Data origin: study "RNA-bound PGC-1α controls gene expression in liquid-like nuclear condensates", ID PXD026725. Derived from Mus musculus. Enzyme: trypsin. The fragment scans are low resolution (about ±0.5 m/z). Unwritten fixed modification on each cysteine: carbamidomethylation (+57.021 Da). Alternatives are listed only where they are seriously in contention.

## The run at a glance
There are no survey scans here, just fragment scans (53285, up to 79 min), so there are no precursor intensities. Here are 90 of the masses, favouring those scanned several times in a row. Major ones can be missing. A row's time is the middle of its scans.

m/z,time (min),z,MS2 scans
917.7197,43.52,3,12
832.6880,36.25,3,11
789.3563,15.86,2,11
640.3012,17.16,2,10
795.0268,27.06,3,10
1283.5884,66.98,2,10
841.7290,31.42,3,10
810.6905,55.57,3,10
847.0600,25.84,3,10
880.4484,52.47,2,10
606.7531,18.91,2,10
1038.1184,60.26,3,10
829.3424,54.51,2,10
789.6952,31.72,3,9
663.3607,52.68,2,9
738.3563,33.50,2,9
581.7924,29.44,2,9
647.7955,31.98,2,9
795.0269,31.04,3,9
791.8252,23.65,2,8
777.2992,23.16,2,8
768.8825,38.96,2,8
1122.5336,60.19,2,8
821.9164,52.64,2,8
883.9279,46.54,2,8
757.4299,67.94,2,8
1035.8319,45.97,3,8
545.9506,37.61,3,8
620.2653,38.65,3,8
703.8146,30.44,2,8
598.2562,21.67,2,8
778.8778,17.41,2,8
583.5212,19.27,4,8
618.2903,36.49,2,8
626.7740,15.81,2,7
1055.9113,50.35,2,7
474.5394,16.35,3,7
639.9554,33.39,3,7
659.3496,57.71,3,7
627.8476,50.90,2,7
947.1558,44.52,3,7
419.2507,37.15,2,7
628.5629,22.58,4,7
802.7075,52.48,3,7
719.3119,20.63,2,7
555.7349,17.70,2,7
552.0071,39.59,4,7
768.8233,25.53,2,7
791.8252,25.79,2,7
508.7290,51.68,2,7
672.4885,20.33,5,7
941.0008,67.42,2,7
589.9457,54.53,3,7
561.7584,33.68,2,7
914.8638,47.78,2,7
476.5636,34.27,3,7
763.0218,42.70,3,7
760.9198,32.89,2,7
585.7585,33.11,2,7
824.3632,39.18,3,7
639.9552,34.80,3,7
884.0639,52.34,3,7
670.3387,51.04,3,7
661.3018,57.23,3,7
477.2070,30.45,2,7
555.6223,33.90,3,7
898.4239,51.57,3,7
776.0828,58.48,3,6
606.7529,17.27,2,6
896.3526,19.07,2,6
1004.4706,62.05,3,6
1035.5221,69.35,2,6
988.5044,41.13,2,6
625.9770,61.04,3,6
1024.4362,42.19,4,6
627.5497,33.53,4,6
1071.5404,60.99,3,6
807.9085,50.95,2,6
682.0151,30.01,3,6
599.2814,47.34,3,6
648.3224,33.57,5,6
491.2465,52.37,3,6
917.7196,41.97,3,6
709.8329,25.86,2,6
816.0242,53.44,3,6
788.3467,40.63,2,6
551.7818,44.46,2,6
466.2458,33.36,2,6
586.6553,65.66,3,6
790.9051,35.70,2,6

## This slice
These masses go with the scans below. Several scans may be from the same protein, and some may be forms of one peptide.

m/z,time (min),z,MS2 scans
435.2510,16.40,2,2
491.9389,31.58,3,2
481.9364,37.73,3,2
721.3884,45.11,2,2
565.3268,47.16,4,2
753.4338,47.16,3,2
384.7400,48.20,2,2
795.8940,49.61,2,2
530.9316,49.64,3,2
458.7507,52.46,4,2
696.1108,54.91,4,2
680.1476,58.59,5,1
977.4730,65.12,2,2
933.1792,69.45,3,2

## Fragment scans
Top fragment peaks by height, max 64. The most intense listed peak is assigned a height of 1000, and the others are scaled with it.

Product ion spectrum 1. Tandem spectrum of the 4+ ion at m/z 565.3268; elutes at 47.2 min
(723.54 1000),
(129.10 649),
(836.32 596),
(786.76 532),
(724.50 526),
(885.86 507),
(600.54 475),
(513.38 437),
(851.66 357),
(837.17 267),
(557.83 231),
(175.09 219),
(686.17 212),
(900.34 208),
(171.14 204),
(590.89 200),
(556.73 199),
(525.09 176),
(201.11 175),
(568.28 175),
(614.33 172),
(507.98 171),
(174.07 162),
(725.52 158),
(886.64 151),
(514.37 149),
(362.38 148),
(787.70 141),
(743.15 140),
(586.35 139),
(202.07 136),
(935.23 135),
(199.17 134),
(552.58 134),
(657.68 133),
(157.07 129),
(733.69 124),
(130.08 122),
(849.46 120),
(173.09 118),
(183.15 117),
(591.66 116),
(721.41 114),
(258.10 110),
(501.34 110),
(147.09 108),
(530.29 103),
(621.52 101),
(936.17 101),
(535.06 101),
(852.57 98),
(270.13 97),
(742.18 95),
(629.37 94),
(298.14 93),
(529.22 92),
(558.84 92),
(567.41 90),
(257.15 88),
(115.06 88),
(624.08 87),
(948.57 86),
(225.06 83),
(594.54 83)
Ranking:
1) NSSTVVVSDKYNLKPIPLKR - high
From: Serine/threonine-protein phosphatase 1 regulatory subunit 10 (Ppp1r10, Q80W00)
Fragment matches: 723.54 (y(6)), 836.32 (y(14)++), 786.76 (y(13)++), 724.50 (y(6) M+1), 885.86 (y(15)++), 513.38 (y(4)), 851.66 (y(7)), 175.09 (y(1)), 590.89 (b(11)++ or y(15)+++), 174.07 (a(2)), 514.37 (y(4) M+1), 743.15 (y(12)++), 935.23 (y(16)++), 621.52 (y(10)++), 852.57 (y(7) M+1)

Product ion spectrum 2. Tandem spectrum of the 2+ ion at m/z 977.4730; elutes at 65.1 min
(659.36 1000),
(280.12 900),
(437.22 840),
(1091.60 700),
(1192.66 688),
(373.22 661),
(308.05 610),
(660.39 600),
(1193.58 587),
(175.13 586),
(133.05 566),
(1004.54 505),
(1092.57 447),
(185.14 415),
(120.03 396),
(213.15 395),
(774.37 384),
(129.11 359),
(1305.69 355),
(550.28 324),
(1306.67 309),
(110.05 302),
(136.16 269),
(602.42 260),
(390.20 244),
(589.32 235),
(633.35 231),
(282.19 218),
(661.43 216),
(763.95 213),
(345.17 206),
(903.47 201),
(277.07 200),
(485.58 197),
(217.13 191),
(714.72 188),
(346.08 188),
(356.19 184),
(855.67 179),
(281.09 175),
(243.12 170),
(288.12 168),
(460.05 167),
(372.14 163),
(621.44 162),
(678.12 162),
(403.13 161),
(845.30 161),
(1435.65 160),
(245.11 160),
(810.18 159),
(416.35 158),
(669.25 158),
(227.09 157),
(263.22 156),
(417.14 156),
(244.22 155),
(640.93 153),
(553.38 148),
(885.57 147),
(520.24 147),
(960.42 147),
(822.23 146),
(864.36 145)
Ranking:
1) LVCFELTSTEDGWQLR - high
From: Interferon-activable protein 204 (Ifi204, P0DOV2)
Fragment matches: 659.36 (y(5)), 1091.60 (y(9)), 1192.66 (y(10)), 373.22 (b(3)), 1193.58 (y(10) M+1), 175.13 (y(1)), 1004.54 (y(8)), 1092.57 (y(9) M+1), 185.14 (a(2)), 120.03 (immonium F), 213.15 (b(2)), 774.37 (y(6)), 1305.69 (y(11)), 1306.67 (y(11) M+1), 602.42 (y(4)), 345.17 (a(3)), 903.47 (y(7)), 356.19 (b(3)-NH3), 288.12 (y(2)), 621.44 (a(5)), 416.35 (y(3)), 520.24 (b(4))

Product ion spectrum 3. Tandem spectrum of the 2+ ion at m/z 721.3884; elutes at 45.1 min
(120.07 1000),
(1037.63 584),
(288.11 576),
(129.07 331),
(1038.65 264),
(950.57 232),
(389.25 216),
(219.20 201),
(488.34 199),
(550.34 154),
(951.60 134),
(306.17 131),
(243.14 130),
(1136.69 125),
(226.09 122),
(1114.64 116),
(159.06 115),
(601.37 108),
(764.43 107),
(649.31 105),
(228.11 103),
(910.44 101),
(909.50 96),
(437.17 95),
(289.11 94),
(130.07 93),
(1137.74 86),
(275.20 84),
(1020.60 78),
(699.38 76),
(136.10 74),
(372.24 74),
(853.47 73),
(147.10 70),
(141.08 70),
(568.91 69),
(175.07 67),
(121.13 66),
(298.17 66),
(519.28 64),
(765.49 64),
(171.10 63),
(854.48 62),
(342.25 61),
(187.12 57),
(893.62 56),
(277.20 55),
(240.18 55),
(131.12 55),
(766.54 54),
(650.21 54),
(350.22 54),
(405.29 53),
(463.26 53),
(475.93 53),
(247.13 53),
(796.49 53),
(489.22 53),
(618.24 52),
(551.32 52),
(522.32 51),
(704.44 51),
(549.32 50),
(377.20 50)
Ranking:
1) GTFVSGEYLVNKK - high
From: Interferon-activable protein 204 (Ifi204, P0DOV2)
Fragment matches: 120.07 (immonium F), 1037.63 (y(9)), 288.11 (b(3)-H2O), 129.07 (y(1)-H2O), 1038.65 (y(9) M+1), 950.57 (y(8)), 389.25 (y(3)), 488.34 (y(4)), 951.60 (y(8) M+1), 306.17 (b(3)), 1136.69 (y(10)), 159.06 (b(2)), 601.37 (y(5)), 764.43 (y(6)), 1137.74 (y(10) M+1), 275.20 (y(2)), 1020.60 (y(9)-NH3), 136.10 (immonium Y), 372.24 (y(3)-NH3), 147.10 (y(1)), 141.08 (b(2)-H2O), 568.91 (y(10)++), 519.28 (y(9)++), 765.49 (y(6) M+1), 893.62 (y(7)), 405.29 (b(4)), 475.93 (y(8)++), 489.22 (y(4) M+1), 549.32 (b(6)), 377.20 (a(4))

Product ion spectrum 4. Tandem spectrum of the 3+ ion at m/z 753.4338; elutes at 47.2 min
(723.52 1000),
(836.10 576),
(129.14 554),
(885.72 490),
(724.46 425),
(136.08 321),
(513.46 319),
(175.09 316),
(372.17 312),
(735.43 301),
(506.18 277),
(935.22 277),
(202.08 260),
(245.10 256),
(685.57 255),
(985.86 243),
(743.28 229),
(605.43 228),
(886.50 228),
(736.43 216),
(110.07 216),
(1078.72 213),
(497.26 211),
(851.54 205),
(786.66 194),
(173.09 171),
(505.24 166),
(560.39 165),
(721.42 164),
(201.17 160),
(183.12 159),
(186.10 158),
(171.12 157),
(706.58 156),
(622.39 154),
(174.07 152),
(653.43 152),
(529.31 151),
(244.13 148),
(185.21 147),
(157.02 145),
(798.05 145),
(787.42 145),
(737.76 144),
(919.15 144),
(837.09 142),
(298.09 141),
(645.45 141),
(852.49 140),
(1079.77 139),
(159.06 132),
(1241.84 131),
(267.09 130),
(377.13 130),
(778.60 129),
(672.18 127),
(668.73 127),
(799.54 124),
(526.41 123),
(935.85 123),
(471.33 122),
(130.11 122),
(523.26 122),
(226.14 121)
The same neutral mass as scan 1, in a different charge state and at about the same time. The peaks in common include that scan's y(4), y(6), y(7), y(12)++, y(13)++, y(14)++, y(15)++ and y(16)++.
Ranking:
1) NSSTVVVSDKYNLKPIPLKR - high
From: Serine/threonine-protein phosphatase 1 regulatory subunit 10 (Ppp1r10, Q80W00)
Fragment matches: 723.52 (y(6)), 836.10 (y(14)++), 885.72 (y(15)++), 724.46 (y(6) M+1), 136.08 (immonium Y), 513.46 (y(4)), 175.09 (y(1)), 372.17 (b(4)-H2O), 935.22 (y(16)++), 202.08 (b(2)), 685.57 (y(11)++), 985.86 (y(17)++), 743.28 (y(12)++), 1078.72 (y(9)), 851.54 (y(7)), 786.66 (y(13)++), 852.49 (y(7) M+1), 1079.77 (y(9) M+1), 1241.84 (y(10))

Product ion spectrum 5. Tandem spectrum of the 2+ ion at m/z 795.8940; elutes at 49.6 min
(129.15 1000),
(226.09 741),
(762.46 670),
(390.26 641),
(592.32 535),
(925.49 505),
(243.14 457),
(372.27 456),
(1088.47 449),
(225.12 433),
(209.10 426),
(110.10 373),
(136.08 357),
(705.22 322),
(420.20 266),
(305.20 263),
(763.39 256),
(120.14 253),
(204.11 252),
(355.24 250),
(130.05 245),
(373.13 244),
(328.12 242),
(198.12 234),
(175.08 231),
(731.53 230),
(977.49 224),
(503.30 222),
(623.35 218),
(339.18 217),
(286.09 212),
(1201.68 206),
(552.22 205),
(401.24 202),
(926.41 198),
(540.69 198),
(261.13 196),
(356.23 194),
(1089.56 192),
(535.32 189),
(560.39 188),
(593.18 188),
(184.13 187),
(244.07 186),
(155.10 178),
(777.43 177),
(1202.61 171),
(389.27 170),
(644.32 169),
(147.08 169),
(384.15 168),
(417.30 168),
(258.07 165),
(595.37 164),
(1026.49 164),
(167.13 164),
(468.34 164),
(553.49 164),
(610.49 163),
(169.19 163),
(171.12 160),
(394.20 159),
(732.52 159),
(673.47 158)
Ranking:
1) NKFIYYGIGDDTGK - high
From: Interferon-activable protein 204 (Ifi204, P0DOV2)
Fragment matches: 129.15 (y(1)-H2O), 226.09 (b(2)-NH3), 762.46 (y(8)), 390.26 (b(3)), 592.32 (y(6)), 925.49 (y(9)), 243.14 (b(2)), 372.27 (b(3)-H2O), 1088.47 (y(10)), 225.12 (b(2)-H2O), 136.08 (immonium Y), 705.22 (y(7)), 420.20 (y(4)), 305.20 (y(3)), 763.39 (y(8) M+1), 120.14 (immonium F), 204.11 (y(2)), 503.30 (b(4)), 1201.68 (y(11)), 926.41 (y(9) M+1), 1089.56 (y(10) M+1), 535.32 (y(5)), 593.18 (y(6) M+1), 1202.61 (y(11) M+1), 147.08 (y(1))

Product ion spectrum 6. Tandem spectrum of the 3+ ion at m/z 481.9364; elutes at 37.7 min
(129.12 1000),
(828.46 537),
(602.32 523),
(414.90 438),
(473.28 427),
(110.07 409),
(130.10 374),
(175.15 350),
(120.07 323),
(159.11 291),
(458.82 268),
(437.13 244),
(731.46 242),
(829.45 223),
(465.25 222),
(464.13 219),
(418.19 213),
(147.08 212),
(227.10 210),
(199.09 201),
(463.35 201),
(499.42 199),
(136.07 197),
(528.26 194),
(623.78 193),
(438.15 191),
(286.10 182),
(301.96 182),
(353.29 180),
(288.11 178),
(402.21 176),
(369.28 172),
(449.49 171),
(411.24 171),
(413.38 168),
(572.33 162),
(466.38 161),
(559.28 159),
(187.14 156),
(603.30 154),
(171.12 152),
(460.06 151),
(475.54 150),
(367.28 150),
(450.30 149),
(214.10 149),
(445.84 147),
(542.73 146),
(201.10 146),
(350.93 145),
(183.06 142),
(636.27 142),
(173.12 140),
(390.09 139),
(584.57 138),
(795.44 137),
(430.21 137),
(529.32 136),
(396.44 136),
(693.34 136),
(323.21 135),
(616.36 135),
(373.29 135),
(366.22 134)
Ranking:
1) KTVTWPEEGKLR - fairly high
From: Serine/threonine-protein phosphatase 1 regulatory subunit 10 (Ppp1r10, Q80W00)
Fragment matches: 828.46 (y(7)), 602.32 (y(5)), 414.90 (y(7)++), 473.28 (y(4)), 175.15 (y(1)), 159.11 (immonium W), 731.46 (y(6)), 829.45 (y(7) M+1), 288.11 (y(2)), 603.30 (y(5) M+1), 430.21 (b(4)), 616.36 (b(5)), 366.22 (y(6)++)

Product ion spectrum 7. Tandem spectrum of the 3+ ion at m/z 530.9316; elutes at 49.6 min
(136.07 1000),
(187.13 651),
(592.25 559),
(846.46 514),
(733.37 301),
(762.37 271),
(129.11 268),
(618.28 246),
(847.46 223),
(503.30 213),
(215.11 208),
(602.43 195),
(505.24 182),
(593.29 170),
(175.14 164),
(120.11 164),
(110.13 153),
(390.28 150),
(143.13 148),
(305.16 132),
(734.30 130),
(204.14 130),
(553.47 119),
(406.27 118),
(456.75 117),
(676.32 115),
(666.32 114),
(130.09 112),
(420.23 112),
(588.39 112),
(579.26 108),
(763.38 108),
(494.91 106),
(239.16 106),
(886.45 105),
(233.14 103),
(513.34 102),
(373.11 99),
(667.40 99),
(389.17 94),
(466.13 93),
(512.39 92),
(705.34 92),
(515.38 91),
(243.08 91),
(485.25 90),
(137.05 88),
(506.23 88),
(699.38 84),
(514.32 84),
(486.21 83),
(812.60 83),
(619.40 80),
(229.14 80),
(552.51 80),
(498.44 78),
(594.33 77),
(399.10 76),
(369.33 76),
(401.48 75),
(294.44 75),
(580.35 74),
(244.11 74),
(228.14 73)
Same neutral mass as scan 5, in a different charge state and at about the same time. Shared peaks include that scan's b(3), b(4), y(2), y(3), y(4), y(6), y(7) and y(8).
Ranking:
1) NKFIYYGIGDDTGK - high
From: Interferon-activable protein 204 (Ifi204, P0DOV2)
Fragment matches: 136.07 (immonium Y), 187.13 (y(2)-NH3), 592.25 (y(6)), 762.37 (y(8)), 129.11 (y(1)-H2O), 503.30 (b(4)), 215.11 (a(2)), 593.29 (y(6) M+1), 120.11 (immonium F), 390.28 (b(3)), 305.16 (y(3)), 204.14 (y(2)), 666.32 (b(5)), 420.23 (y(4)), 763.38 (y(8) M+1), 886.45 (b(7)), 705.34 (y(7)), 243.08 (b(2)), 485.25 (b(4)-H2O)

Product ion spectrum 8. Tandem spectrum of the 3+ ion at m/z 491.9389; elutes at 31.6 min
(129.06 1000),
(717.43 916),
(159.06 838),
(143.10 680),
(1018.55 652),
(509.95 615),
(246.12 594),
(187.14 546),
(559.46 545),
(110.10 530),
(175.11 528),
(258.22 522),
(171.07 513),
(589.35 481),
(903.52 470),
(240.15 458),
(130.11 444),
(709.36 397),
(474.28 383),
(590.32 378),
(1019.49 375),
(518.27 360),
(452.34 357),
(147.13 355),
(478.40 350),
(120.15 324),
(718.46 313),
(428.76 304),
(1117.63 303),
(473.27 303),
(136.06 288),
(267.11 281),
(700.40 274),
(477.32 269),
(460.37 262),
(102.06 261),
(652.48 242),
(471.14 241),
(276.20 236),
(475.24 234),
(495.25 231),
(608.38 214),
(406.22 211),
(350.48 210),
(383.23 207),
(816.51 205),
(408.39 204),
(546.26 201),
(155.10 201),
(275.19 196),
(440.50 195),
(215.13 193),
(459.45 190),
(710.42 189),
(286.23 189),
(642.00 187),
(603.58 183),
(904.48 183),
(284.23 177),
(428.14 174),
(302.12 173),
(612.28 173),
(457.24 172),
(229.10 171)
Ranking:
1) VASVVDSVQASQKR - high
From: Caveolae-associated protein 4 (Cavin4, A2AMM0)
Fragment matches: 717.43 (y(6)), 143.10 (a(2)), 1018.55 (y(9)), 509.95 (y(9)++), 559.46 (y(10)++), 175.11 (y(1)), 258.22 (b(3)), 171.07 (b(2)), 589.35 (y(5)), 903.52 (y(8)), 240.15 (b(3)-H2O), 1019.49 (y(9) M+1), 518.27 (y(4)), 452.34 (y(8)++), 718.46 (y(6) M+1), 1117.63 (y(10)), 700.40 (y(6)-NH3), 652.48 (y(12)++), 406.22 (y(11)+++), 816.51 (y(7)), 286.23 (y(2)-NH3 or b(6)++), 904.48 (y(8) M+1), 302.12 (y(8)+++)

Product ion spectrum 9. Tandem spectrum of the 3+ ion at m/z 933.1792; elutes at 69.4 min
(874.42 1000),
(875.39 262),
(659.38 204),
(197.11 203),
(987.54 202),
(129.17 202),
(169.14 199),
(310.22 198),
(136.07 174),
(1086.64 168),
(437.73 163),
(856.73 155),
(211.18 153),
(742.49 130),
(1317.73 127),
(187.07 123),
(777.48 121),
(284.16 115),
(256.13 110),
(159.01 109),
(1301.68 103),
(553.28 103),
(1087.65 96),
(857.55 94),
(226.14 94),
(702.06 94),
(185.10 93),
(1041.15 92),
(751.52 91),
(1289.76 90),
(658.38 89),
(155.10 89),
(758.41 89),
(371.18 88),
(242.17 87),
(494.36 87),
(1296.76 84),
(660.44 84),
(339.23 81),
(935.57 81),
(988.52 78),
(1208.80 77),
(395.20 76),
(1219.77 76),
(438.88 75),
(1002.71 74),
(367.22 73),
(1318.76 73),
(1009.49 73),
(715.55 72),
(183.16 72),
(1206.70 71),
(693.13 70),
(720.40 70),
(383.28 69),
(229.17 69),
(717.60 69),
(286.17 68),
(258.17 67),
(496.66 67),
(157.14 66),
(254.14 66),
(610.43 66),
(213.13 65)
Ranking:
1) VPWVCPRPLVLPSPLVIPGSNSQER - fairly high
From: Serine/threonine-protein phosphatase 1 regulatory subunit 10 (Ppp1r10, Q80W00)
Fragment matches: 874.42 (y(8)), 875.39 (y(8) M+1), 659.38 (b(11)++), 197.11 (b(2)), 987.54 (y(9)), 169.14 (a(2)), 1086.64 (y(10)), 437.73 (y(8)++), 856.73 (b(15)++), 742.49 (b(13)-H2O++), 1317.73 (b(11)), 777.48 (y(7)), 159.01 (immonium W), 1301.68 (y(23)++), 553.28 (b(9)++), 751.52 (b(13)++), 1289.76 (a(11)), 494.36 (y(9)++), 1296.76 (y(12)), 988.52 (y(9) M+1), 1318.76 (b(11) M+1), 720.40 (y(6)), 383.28 (b(3)), 286.17 (y(2)-H2O), 157.14 (y(1)-H2O)

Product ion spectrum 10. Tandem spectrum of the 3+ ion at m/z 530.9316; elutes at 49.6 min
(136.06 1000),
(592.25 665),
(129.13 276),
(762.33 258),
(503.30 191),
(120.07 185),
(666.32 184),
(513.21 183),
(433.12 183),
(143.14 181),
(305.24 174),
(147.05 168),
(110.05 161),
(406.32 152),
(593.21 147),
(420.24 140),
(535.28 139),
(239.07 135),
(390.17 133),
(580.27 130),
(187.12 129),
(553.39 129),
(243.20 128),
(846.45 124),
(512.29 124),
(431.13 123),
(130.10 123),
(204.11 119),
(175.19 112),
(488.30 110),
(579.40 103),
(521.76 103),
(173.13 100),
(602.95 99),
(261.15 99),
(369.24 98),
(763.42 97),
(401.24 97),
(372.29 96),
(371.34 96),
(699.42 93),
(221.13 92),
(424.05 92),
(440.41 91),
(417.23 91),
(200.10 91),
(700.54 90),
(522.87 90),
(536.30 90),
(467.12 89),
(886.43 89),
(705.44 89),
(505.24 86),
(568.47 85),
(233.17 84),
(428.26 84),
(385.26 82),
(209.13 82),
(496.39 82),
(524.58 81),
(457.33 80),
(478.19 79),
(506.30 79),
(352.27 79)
The same precursor as scan 7 and at about the same time. Shared peaks include that scan's b(4), b(5), b(7), y(2), y(3), y(4), y(6) and y(8).
Ranking:
1) NKFIYYGIGDDTGK - high
From: Interferon-activable protein 204 (Ifi204, P0DOV2)
Fragment matches: 136.06 (immonium Y), 592.25 (y(6)), 129.13 (y(1)-H2O), 762.33 (y(8)), 503.30 (b(4)), 120.07 (immonium F), 666.32 (b(5)), 305.24 (y(3)), 147.05 (y(1)), 593.21 (y(6) M+1), 420.24 (y(4)), 535.28 (y(5)), 390.17 (b(3)), 187.12 (y(2)-NH3), 243.20 (b(2)), 204.11 (y(2)), 763.42 (y(8) M+1), 886.43 (b(7))

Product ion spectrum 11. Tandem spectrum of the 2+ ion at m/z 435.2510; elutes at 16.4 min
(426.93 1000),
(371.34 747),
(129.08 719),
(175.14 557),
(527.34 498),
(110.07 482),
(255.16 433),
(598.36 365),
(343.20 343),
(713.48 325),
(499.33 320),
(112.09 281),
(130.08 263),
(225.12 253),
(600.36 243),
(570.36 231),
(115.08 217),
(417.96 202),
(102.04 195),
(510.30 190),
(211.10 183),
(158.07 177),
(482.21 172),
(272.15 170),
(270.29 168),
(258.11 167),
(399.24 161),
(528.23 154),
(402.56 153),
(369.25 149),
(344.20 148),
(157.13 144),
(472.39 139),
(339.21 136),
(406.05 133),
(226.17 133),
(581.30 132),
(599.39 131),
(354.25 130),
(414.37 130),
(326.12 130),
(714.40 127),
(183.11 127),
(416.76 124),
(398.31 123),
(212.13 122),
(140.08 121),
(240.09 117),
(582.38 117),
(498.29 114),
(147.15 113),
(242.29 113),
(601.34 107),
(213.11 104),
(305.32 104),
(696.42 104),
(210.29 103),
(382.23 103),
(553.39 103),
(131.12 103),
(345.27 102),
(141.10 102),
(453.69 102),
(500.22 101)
Ranking:
1) RLQEAPR - high
From: Ribonuclease P protein subunit p40 (Rpp40, Q8R1F9)
Fragment matches: 129.08 (a(1)), 175.14 (y(1)), 527.34 (b(4)), 255.16 (y(2)-NH3 or b(4)-H2O++), 598.36 (b(5)), 343.20 (y(3)), 713.48 (y(6)), 600.36 (y(5)), 510.30 (b(4)-NH3), 272.15 (y(2)), 270.29 (b(2)), 528.23 (b(4) M+1), 157.13 (y(1)-H2O), 472.39 (y(4)), 581.30 (b(5)-NH3), 599.39 (b(5) M+1), 714.40 (y(6) M+1), 398.31 (b(3)), 242.29 (a(2)), 601.34 (y(5) M+1), 696.42 (y(6)-NH3)

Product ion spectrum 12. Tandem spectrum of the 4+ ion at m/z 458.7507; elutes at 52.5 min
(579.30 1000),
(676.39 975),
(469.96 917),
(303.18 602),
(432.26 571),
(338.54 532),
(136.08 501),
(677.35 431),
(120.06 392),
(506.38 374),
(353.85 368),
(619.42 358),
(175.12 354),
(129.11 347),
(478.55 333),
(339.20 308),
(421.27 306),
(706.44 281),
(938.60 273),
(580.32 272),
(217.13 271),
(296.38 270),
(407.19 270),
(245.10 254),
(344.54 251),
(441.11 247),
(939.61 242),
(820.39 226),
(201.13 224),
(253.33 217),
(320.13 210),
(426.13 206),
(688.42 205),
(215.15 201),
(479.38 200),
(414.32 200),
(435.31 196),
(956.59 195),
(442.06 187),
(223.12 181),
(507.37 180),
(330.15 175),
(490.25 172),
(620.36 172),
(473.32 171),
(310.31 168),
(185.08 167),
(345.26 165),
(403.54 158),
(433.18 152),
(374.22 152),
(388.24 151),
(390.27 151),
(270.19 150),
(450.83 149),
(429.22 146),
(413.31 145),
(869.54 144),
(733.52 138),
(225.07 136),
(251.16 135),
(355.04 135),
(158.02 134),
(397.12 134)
Ranking:
1) IRHVISYSLSPFEQR - high
From: Cytochrome b-c1 complex subunit 8 (Uqcrq, Q9CQ69)
Fragment matches: 579.30 (y(4)), 676.39 (y(5)), 469.96 (b(8)-H2O++), 303.18 (y(2)), 432.26 (y(3)), 136.08 (immonium Y), 677.35 (y(5) M+1), 120.06 (immonium F), 506.38 (b(4)), 353.85 (b(6)++), 619.42 (b(5)), 175.12 (y(1)), 478.55 (b(8)++), 706.44 (b(6)), 580.32 (y(4) M+1), 407.19 (b(3)), 688.42 (b(6)-H2O), 435.31 (b(7)++), 956.59 (b(8)), 620.36 (b(5) M+1), 310.31 (b(5)++), 433.18 (y(3) M+1), 390.27 (b(3)-NH3), 270.19 (b(2)), 869.54 (b(7))

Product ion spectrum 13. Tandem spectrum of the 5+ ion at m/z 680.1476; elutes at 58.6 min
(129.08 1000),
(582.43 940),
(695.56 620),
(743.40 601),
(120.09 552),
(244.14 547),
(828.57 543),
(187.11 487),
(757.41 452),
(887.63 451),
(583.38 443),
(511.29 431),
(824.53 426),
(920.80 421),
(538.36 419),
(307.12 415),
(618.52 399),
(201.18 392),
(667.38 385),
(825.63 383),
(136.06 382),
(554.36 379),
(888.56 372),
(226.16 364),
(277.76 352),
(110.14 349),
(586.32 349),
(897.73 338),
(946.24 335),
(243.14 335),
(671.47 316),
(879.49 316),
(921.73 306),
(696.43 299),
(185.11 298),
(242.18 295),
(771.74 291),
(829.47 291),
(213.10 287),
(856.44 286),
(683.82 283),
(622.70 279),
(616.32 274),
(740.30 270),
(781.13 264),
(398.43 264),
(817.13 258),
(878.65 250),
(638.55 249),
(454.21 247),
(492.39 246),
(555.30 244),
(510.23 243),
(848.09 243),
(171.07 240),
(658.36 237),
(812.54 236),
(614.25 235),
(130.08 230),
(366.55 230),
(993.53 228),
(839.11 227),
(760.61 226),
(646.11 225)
Ranking:
1) (+42.01)-MNQSM(+15.99)VRTM(+15.99)EPWVQLKQAGLEPSGLGPLPK - very low
2) (+42.01)-M(+15.99)NQSM(+15.99)VRTMEPWVQLKQAGLEPSGLGPLPK - very low
3) (+42.01)-M(+15.99)NQSMVRTM(+15.99)EPWVQLKQAGLEPSGLGPLPK - very low
From: Kidney specific expressed protein 1 (Erich4, D3U0D7), if the peptide is right
Fragment matches for the leading candidate: 129.08 (y(1)-H2O), 244.14 (y(2)), 511.29 (y(5)), 618.52 (y(13)++), 226.16 (y(2)-H2O), 454.21 (y(4))

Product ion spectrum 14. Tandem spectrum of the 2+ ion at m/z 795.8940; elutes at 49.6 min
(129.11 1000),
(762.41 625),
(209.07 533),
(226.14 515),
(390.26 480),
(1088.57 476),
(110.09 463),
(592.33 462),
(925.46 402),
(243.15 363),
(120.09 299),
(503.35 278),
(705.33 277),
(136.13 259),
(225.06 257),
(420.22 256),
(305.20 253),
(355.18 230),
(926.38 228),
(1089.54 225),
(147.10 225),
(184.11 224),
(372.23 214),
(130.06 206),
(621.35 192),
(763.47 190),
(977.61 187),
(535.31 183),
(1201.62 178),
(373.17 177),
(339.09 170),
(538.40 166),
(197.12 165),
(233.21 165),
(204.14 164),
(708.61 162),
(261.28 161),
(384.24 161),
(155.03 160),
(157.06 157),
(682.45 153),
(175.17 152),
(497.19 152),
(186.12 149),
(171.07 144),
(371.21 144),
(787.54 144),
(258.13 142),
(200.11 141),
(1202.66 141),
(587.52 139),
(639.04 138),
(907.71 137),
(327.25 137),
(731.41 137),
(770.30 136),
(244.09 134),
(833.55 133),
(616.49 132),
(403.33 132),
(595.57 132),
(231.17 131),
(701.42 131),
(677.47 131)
Same precursor as scan 5 and at about the same time. Recurring here: that scan's y(4), y(5), y(6), y(7), y(8), y(9), y(10) and y(11).
Ranking:
1) NKFIYYGIGDDTGK - high
From: Interferon-activable protein 204 (Ifi204, P0DOV2)
Fragment matches: 129.11 (y(1)-H2O), 762.41 (y(8)), 226.14 (b(2)-NH3), 390.26 (b(3)), 1088.57 (y(10)), 592.33 (y(6)), 925.46 (y(9)), 243.15 (b(2)), 120.09 (immonium F), 503.35 (b(4)), 705.33 (y(7)), 136.13 (immonium Y), 420.22 (y(4)), 305.20 (y(3)), 926.38 (y(9) M+1), 1089.54 (y(10) M+1), 147.10 (y(1)), 372.23 (b(3)-H2O), 763.47 (y(8) M+1), 535.31 (y(5)), 1201.62 (y(11)), 204.14 (y(2)), 186.12 (y(2)-H2O), 1202.66 (y(11) M+1)

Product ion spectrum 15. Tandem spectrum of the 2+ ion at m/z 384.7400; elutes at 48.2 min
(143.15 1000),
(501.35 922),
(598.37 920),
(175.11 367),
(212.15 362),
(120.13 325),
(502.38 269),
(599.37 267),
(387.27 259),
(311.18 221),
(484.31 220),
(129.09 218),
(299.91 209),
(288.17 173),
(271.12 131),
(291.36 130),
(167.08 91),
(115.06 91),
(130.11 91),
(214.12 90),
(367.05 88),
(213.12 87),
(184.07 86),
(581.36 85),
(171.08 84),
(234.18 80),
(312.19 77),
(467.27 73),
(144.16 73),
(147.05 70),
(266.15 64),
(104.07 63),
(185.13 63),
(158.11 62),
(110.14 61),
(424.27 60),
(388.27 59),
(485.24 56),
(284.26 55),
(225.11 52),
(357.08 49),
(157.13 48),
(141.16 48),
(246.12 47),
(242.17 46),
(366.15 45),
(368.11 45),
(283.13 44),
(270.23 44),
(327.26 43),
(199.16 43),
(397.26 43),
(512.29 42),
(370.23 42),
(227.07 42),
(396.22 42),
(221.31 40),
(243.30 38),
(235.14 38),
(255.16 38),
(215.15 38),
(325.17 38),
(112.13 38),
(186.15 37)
Ranking:
1) GIPNVLR - fairly high
From: Cytochrome b-c1 complex subunit 8 (Uqcrq, Q9CQ69)
Fragment matches: 143.15 (a(2)), 501.35 (y(4)), 598.37 (y(5)), 175.11 (y(1)), 502.38 (y(4) M+1), 599.37 (y(5) M+1), 387.27 (y(3)), 484.31 (y(4)-NH3), 299.91 (y(5)++), 288.17 (y(2)), 271.12 (y(2)-NH3), 581.36 (y(5)-NH3), 171.08 (b(2)), 158.11 (y(1)-NH3), 388.27 (y(3) M+1), 485.24 (y(4)-NH3 M+1), 157.13 (y(1)-H2O), 270.23 (y(2)-H2O), 370.23 (y(3)-NH3)

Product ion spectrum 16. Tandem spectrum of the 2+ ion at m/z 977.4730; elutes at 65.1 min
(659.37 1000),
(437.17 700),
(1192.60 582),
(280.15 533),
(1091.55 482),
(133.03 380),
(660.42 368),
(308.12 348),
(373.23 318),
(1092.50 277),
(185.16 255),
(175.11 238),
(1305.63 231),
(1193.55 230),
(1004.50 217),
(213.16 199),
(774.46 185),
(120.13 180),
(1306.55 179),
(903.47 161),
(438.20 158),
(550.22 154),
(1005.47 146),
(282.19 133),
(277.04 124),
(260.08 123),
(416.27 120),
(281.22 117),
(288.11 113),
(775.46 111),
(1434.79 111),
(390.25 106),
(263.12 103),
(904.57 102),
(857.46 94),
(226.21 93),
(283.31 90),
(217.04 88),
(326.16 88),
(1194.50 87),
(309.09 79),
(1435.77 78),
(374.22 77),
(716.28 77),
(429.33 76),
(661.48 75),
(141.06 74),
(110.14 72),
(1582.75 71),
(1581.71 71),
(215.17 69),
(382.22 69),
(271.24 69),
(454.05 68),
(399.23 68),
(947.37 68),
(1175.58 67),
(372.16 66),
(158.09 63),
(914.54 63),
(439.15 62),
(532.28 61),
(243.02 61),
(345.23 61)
The same precursor as scan 2 and at about the same time. The peaks in common include that scan's y(3), y(5), y(6), y(7), y(8), y(9), y(10) and y(11).
Ranking:
1) LVCFELTSTEDGWQLR - high
From: Interferon-activable protein 204 (Ifi204, P0DOV2)
Fragment matches: 659.37 (y(5)), 1192.60 (y(10)), 1091.55 (y(9)), 660.42 (y(5) M+1), 373.23 (b(3)), 1092.50 (y(9) M+1), 185.16 (a(2)), 175.11 (y(1)), 1305.63 (y(11)), 1193.55 (y(10) M+1), 1004.50 (y(8)), 213.16 (b(2)), 774.46 (y(6)), 120.13 (immonium F), 1306.55 (y(11) M+1), 903.47 (y(7)), 1005.47 (y(8) M+1), 416.27 (y(3)), 288.11 (y(2)), 775.46 (y(6) M+1), 1434.79 (y(12)), 904.57 (y(7) M+1), 1435.77 (y(12) M+1), 374.22 (b(3) M+1), 1582.75 (y(13) M+1), 1581.71 (y(13)), 271.24 (y(2)-NH3), 399.23 (y(3)-NH3), 1175.58 (y(10)-NH3), 158.09 (y(1)-NH3), 345.23 (a(3))

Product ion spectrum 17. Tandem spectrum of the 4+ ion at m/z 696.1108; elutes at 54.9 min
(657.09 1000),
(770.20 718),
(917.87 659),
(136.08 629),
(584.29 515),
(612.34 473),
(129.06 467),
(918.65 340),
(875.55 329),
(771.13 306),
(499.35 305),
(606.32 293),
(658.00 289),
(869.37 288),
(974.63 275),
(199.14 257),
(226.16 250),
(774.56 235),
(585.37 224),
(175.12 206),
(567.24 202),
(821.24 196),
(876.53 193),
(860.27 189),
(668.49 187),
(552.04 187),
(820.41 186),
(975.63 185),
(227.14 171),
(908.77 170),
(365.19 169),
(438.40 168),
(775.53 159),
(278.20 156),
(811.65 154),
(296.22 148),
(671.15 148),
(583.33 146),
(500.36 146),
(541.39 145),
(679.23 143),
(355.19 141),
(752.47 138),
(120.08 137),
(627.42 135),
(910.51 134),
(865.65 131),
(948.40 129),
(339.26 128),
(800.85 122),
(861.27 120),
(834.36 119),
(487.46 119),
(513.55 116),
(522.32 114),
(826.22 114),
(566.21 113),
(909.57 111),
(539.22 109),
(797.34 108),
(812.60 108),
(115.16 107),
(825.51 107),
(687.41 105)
Ranking:
1) GGYSPQEGGDPPTPEPLKVTFKPQVR - high
From: Caveolae-associated protein 4 (Cavin4, A2AMM0)
Fragment matches: 657.09 (y(11)++), 770.20 (y(13)++), 917.87 (y(16)++), 136.08 (immonium Y), 612.34 (y(16)+++), 875.55 (y(7)), 499.35 (y(4)), 869.37 (y(15)++), 974.63 (y(8)), 774.56 (y(6)), 175.12 (y(1)), 876.53 (y(7) M+1), 552.04 (y(9)++), 975.63 (y(8) M+1), 365.19 (b(4)), 438.40 (y(7)++), 278.20 (b(3)), 120.08 (immonium F), 627.42 (y(5)), 948.40 (b(10)), 115.16 (b(2))

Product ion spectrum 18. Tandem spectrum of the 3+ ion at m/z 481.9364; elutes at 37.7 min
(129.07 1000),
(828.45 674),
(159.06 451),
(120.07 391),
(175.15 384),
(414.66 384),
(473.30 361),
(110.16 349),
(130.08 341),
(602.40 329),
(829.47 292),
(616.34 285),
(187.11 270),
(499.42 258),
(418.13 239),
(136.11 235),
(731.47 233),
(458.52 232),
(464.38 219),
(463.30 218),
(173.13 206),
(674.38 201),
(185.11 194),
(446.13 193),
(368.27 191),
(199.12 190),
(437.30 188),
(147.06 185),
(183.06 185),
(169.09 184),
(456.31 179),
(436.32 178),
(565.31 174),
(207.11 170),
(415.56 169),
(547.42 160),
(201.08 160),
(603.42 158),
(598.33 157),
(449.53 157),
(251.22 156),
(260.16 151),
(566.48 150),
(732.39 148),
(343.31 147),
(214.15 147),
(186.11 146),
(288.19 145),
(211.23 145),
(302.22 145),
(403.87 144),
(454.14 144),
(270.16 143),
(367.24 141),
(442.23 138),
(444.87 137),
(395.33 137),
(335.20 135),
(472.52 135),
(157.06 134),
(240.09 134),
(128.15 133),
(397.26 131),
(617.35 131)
Same precursor as scan 6 and at about the same time. Recurring here: scan 6's b(5), y(1), y(2), y(4), y(5), y(6), y(7) and y(7)++.
Ranking:
1) KTVTWPEEGKLR - fairly high
From: Serine/threonine-protein phosphatase 1 regulatory subunit 10 (Ppp1r10, Q80W00)
Fragment matches: 828.45 (y(7)), 159.06 (immonium W), 175.15 (y(1)), 414.66 (y(7)++), 473.30 (y(4)), 602.40 (y(5)), 829.47 (y(7) M+1), 616.34 (b(5)), 731.47 (y(6)), 456.31 (y(4)-NH3), 603.42 (y(5) M+1), 598.33 (b(5)-H2O), 288.19 (y(2)), 270.16 (y(2)-H2O), 617.35 (b(5) M+1)

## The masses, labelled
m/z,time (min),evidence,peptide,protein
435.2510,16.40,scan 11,RLQEAPR,Rpp40
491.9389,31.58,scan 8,VASVVDSVQASQKR,Cavin4
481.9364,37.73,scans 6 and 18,KTVTWPEEGKLR,Ppp1r10
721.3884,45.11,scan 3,GTFVSGEYLVNKK,Ifi204
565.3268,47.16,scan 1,NSSTVVVSDKYNLKPIPLKR,Ppp1r10
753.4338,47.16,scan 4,NSSTVVVSDKYNLKPIPLKR,Ppp1r10
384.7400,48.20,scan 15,GIPNVLR,Uqcrq
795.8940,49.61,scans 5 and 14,NKFIYYGIGDDTGK,Ifi204
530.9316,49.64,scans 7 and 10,NKFIYYGIGDDTGK,Ifi204
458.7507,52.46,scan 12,IRHVISYSLSPFEQR,Uqcrq
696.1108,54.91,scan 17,GGYSPQEGGDPPTPEPLKVTFKPQVR,Cavin4
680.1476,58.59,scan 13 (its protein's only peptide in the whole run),(+42.01)-MNQSM(+15.99)VRTM(+15.99)EPWVQLKQAGLEPSGLGPLPK (only a guess),"Erich4, if the peptide is right (rests on one peptide)"
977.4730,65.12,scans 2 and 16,LVCFELTSTEDGWQLR,Ifi204
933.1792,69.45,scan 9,VPWVCPRPLVLPSPLVIPGSNSQER,Ppp1r10

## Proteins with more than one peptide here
- Scans 1, 4, 6, 9 and 18: 3 peptides of Serine/threonine-protein phosphatase 1 regulatory subunit 10 (Ppp1r10, Q80W00). These scans cover residues 226-245, 397-408 and 459-483 of its 888 residues.
- Scans 2, 3, 5, 7, 10, 14 and 16: 3 peptides of Interferon-activable protein 204 (Ifi204, P0DOV2). These scans cover residues 539-551, 555-568 and 590-605 of its 619 residues.
- Scans 8 and 17: 2 peptides of Caveolae-associated protein 4 (Cavin4, A2AMM0). These scans cover residues 40-53 and 322-347 of its 362 residues.
- Scans 12 and 15: 2 peptides of Cytochrome b-c1 complex subunit 8 (Uqcrq, Q9CQ69). These scans cover residues 11-25 and 34-40 of its 82 residues.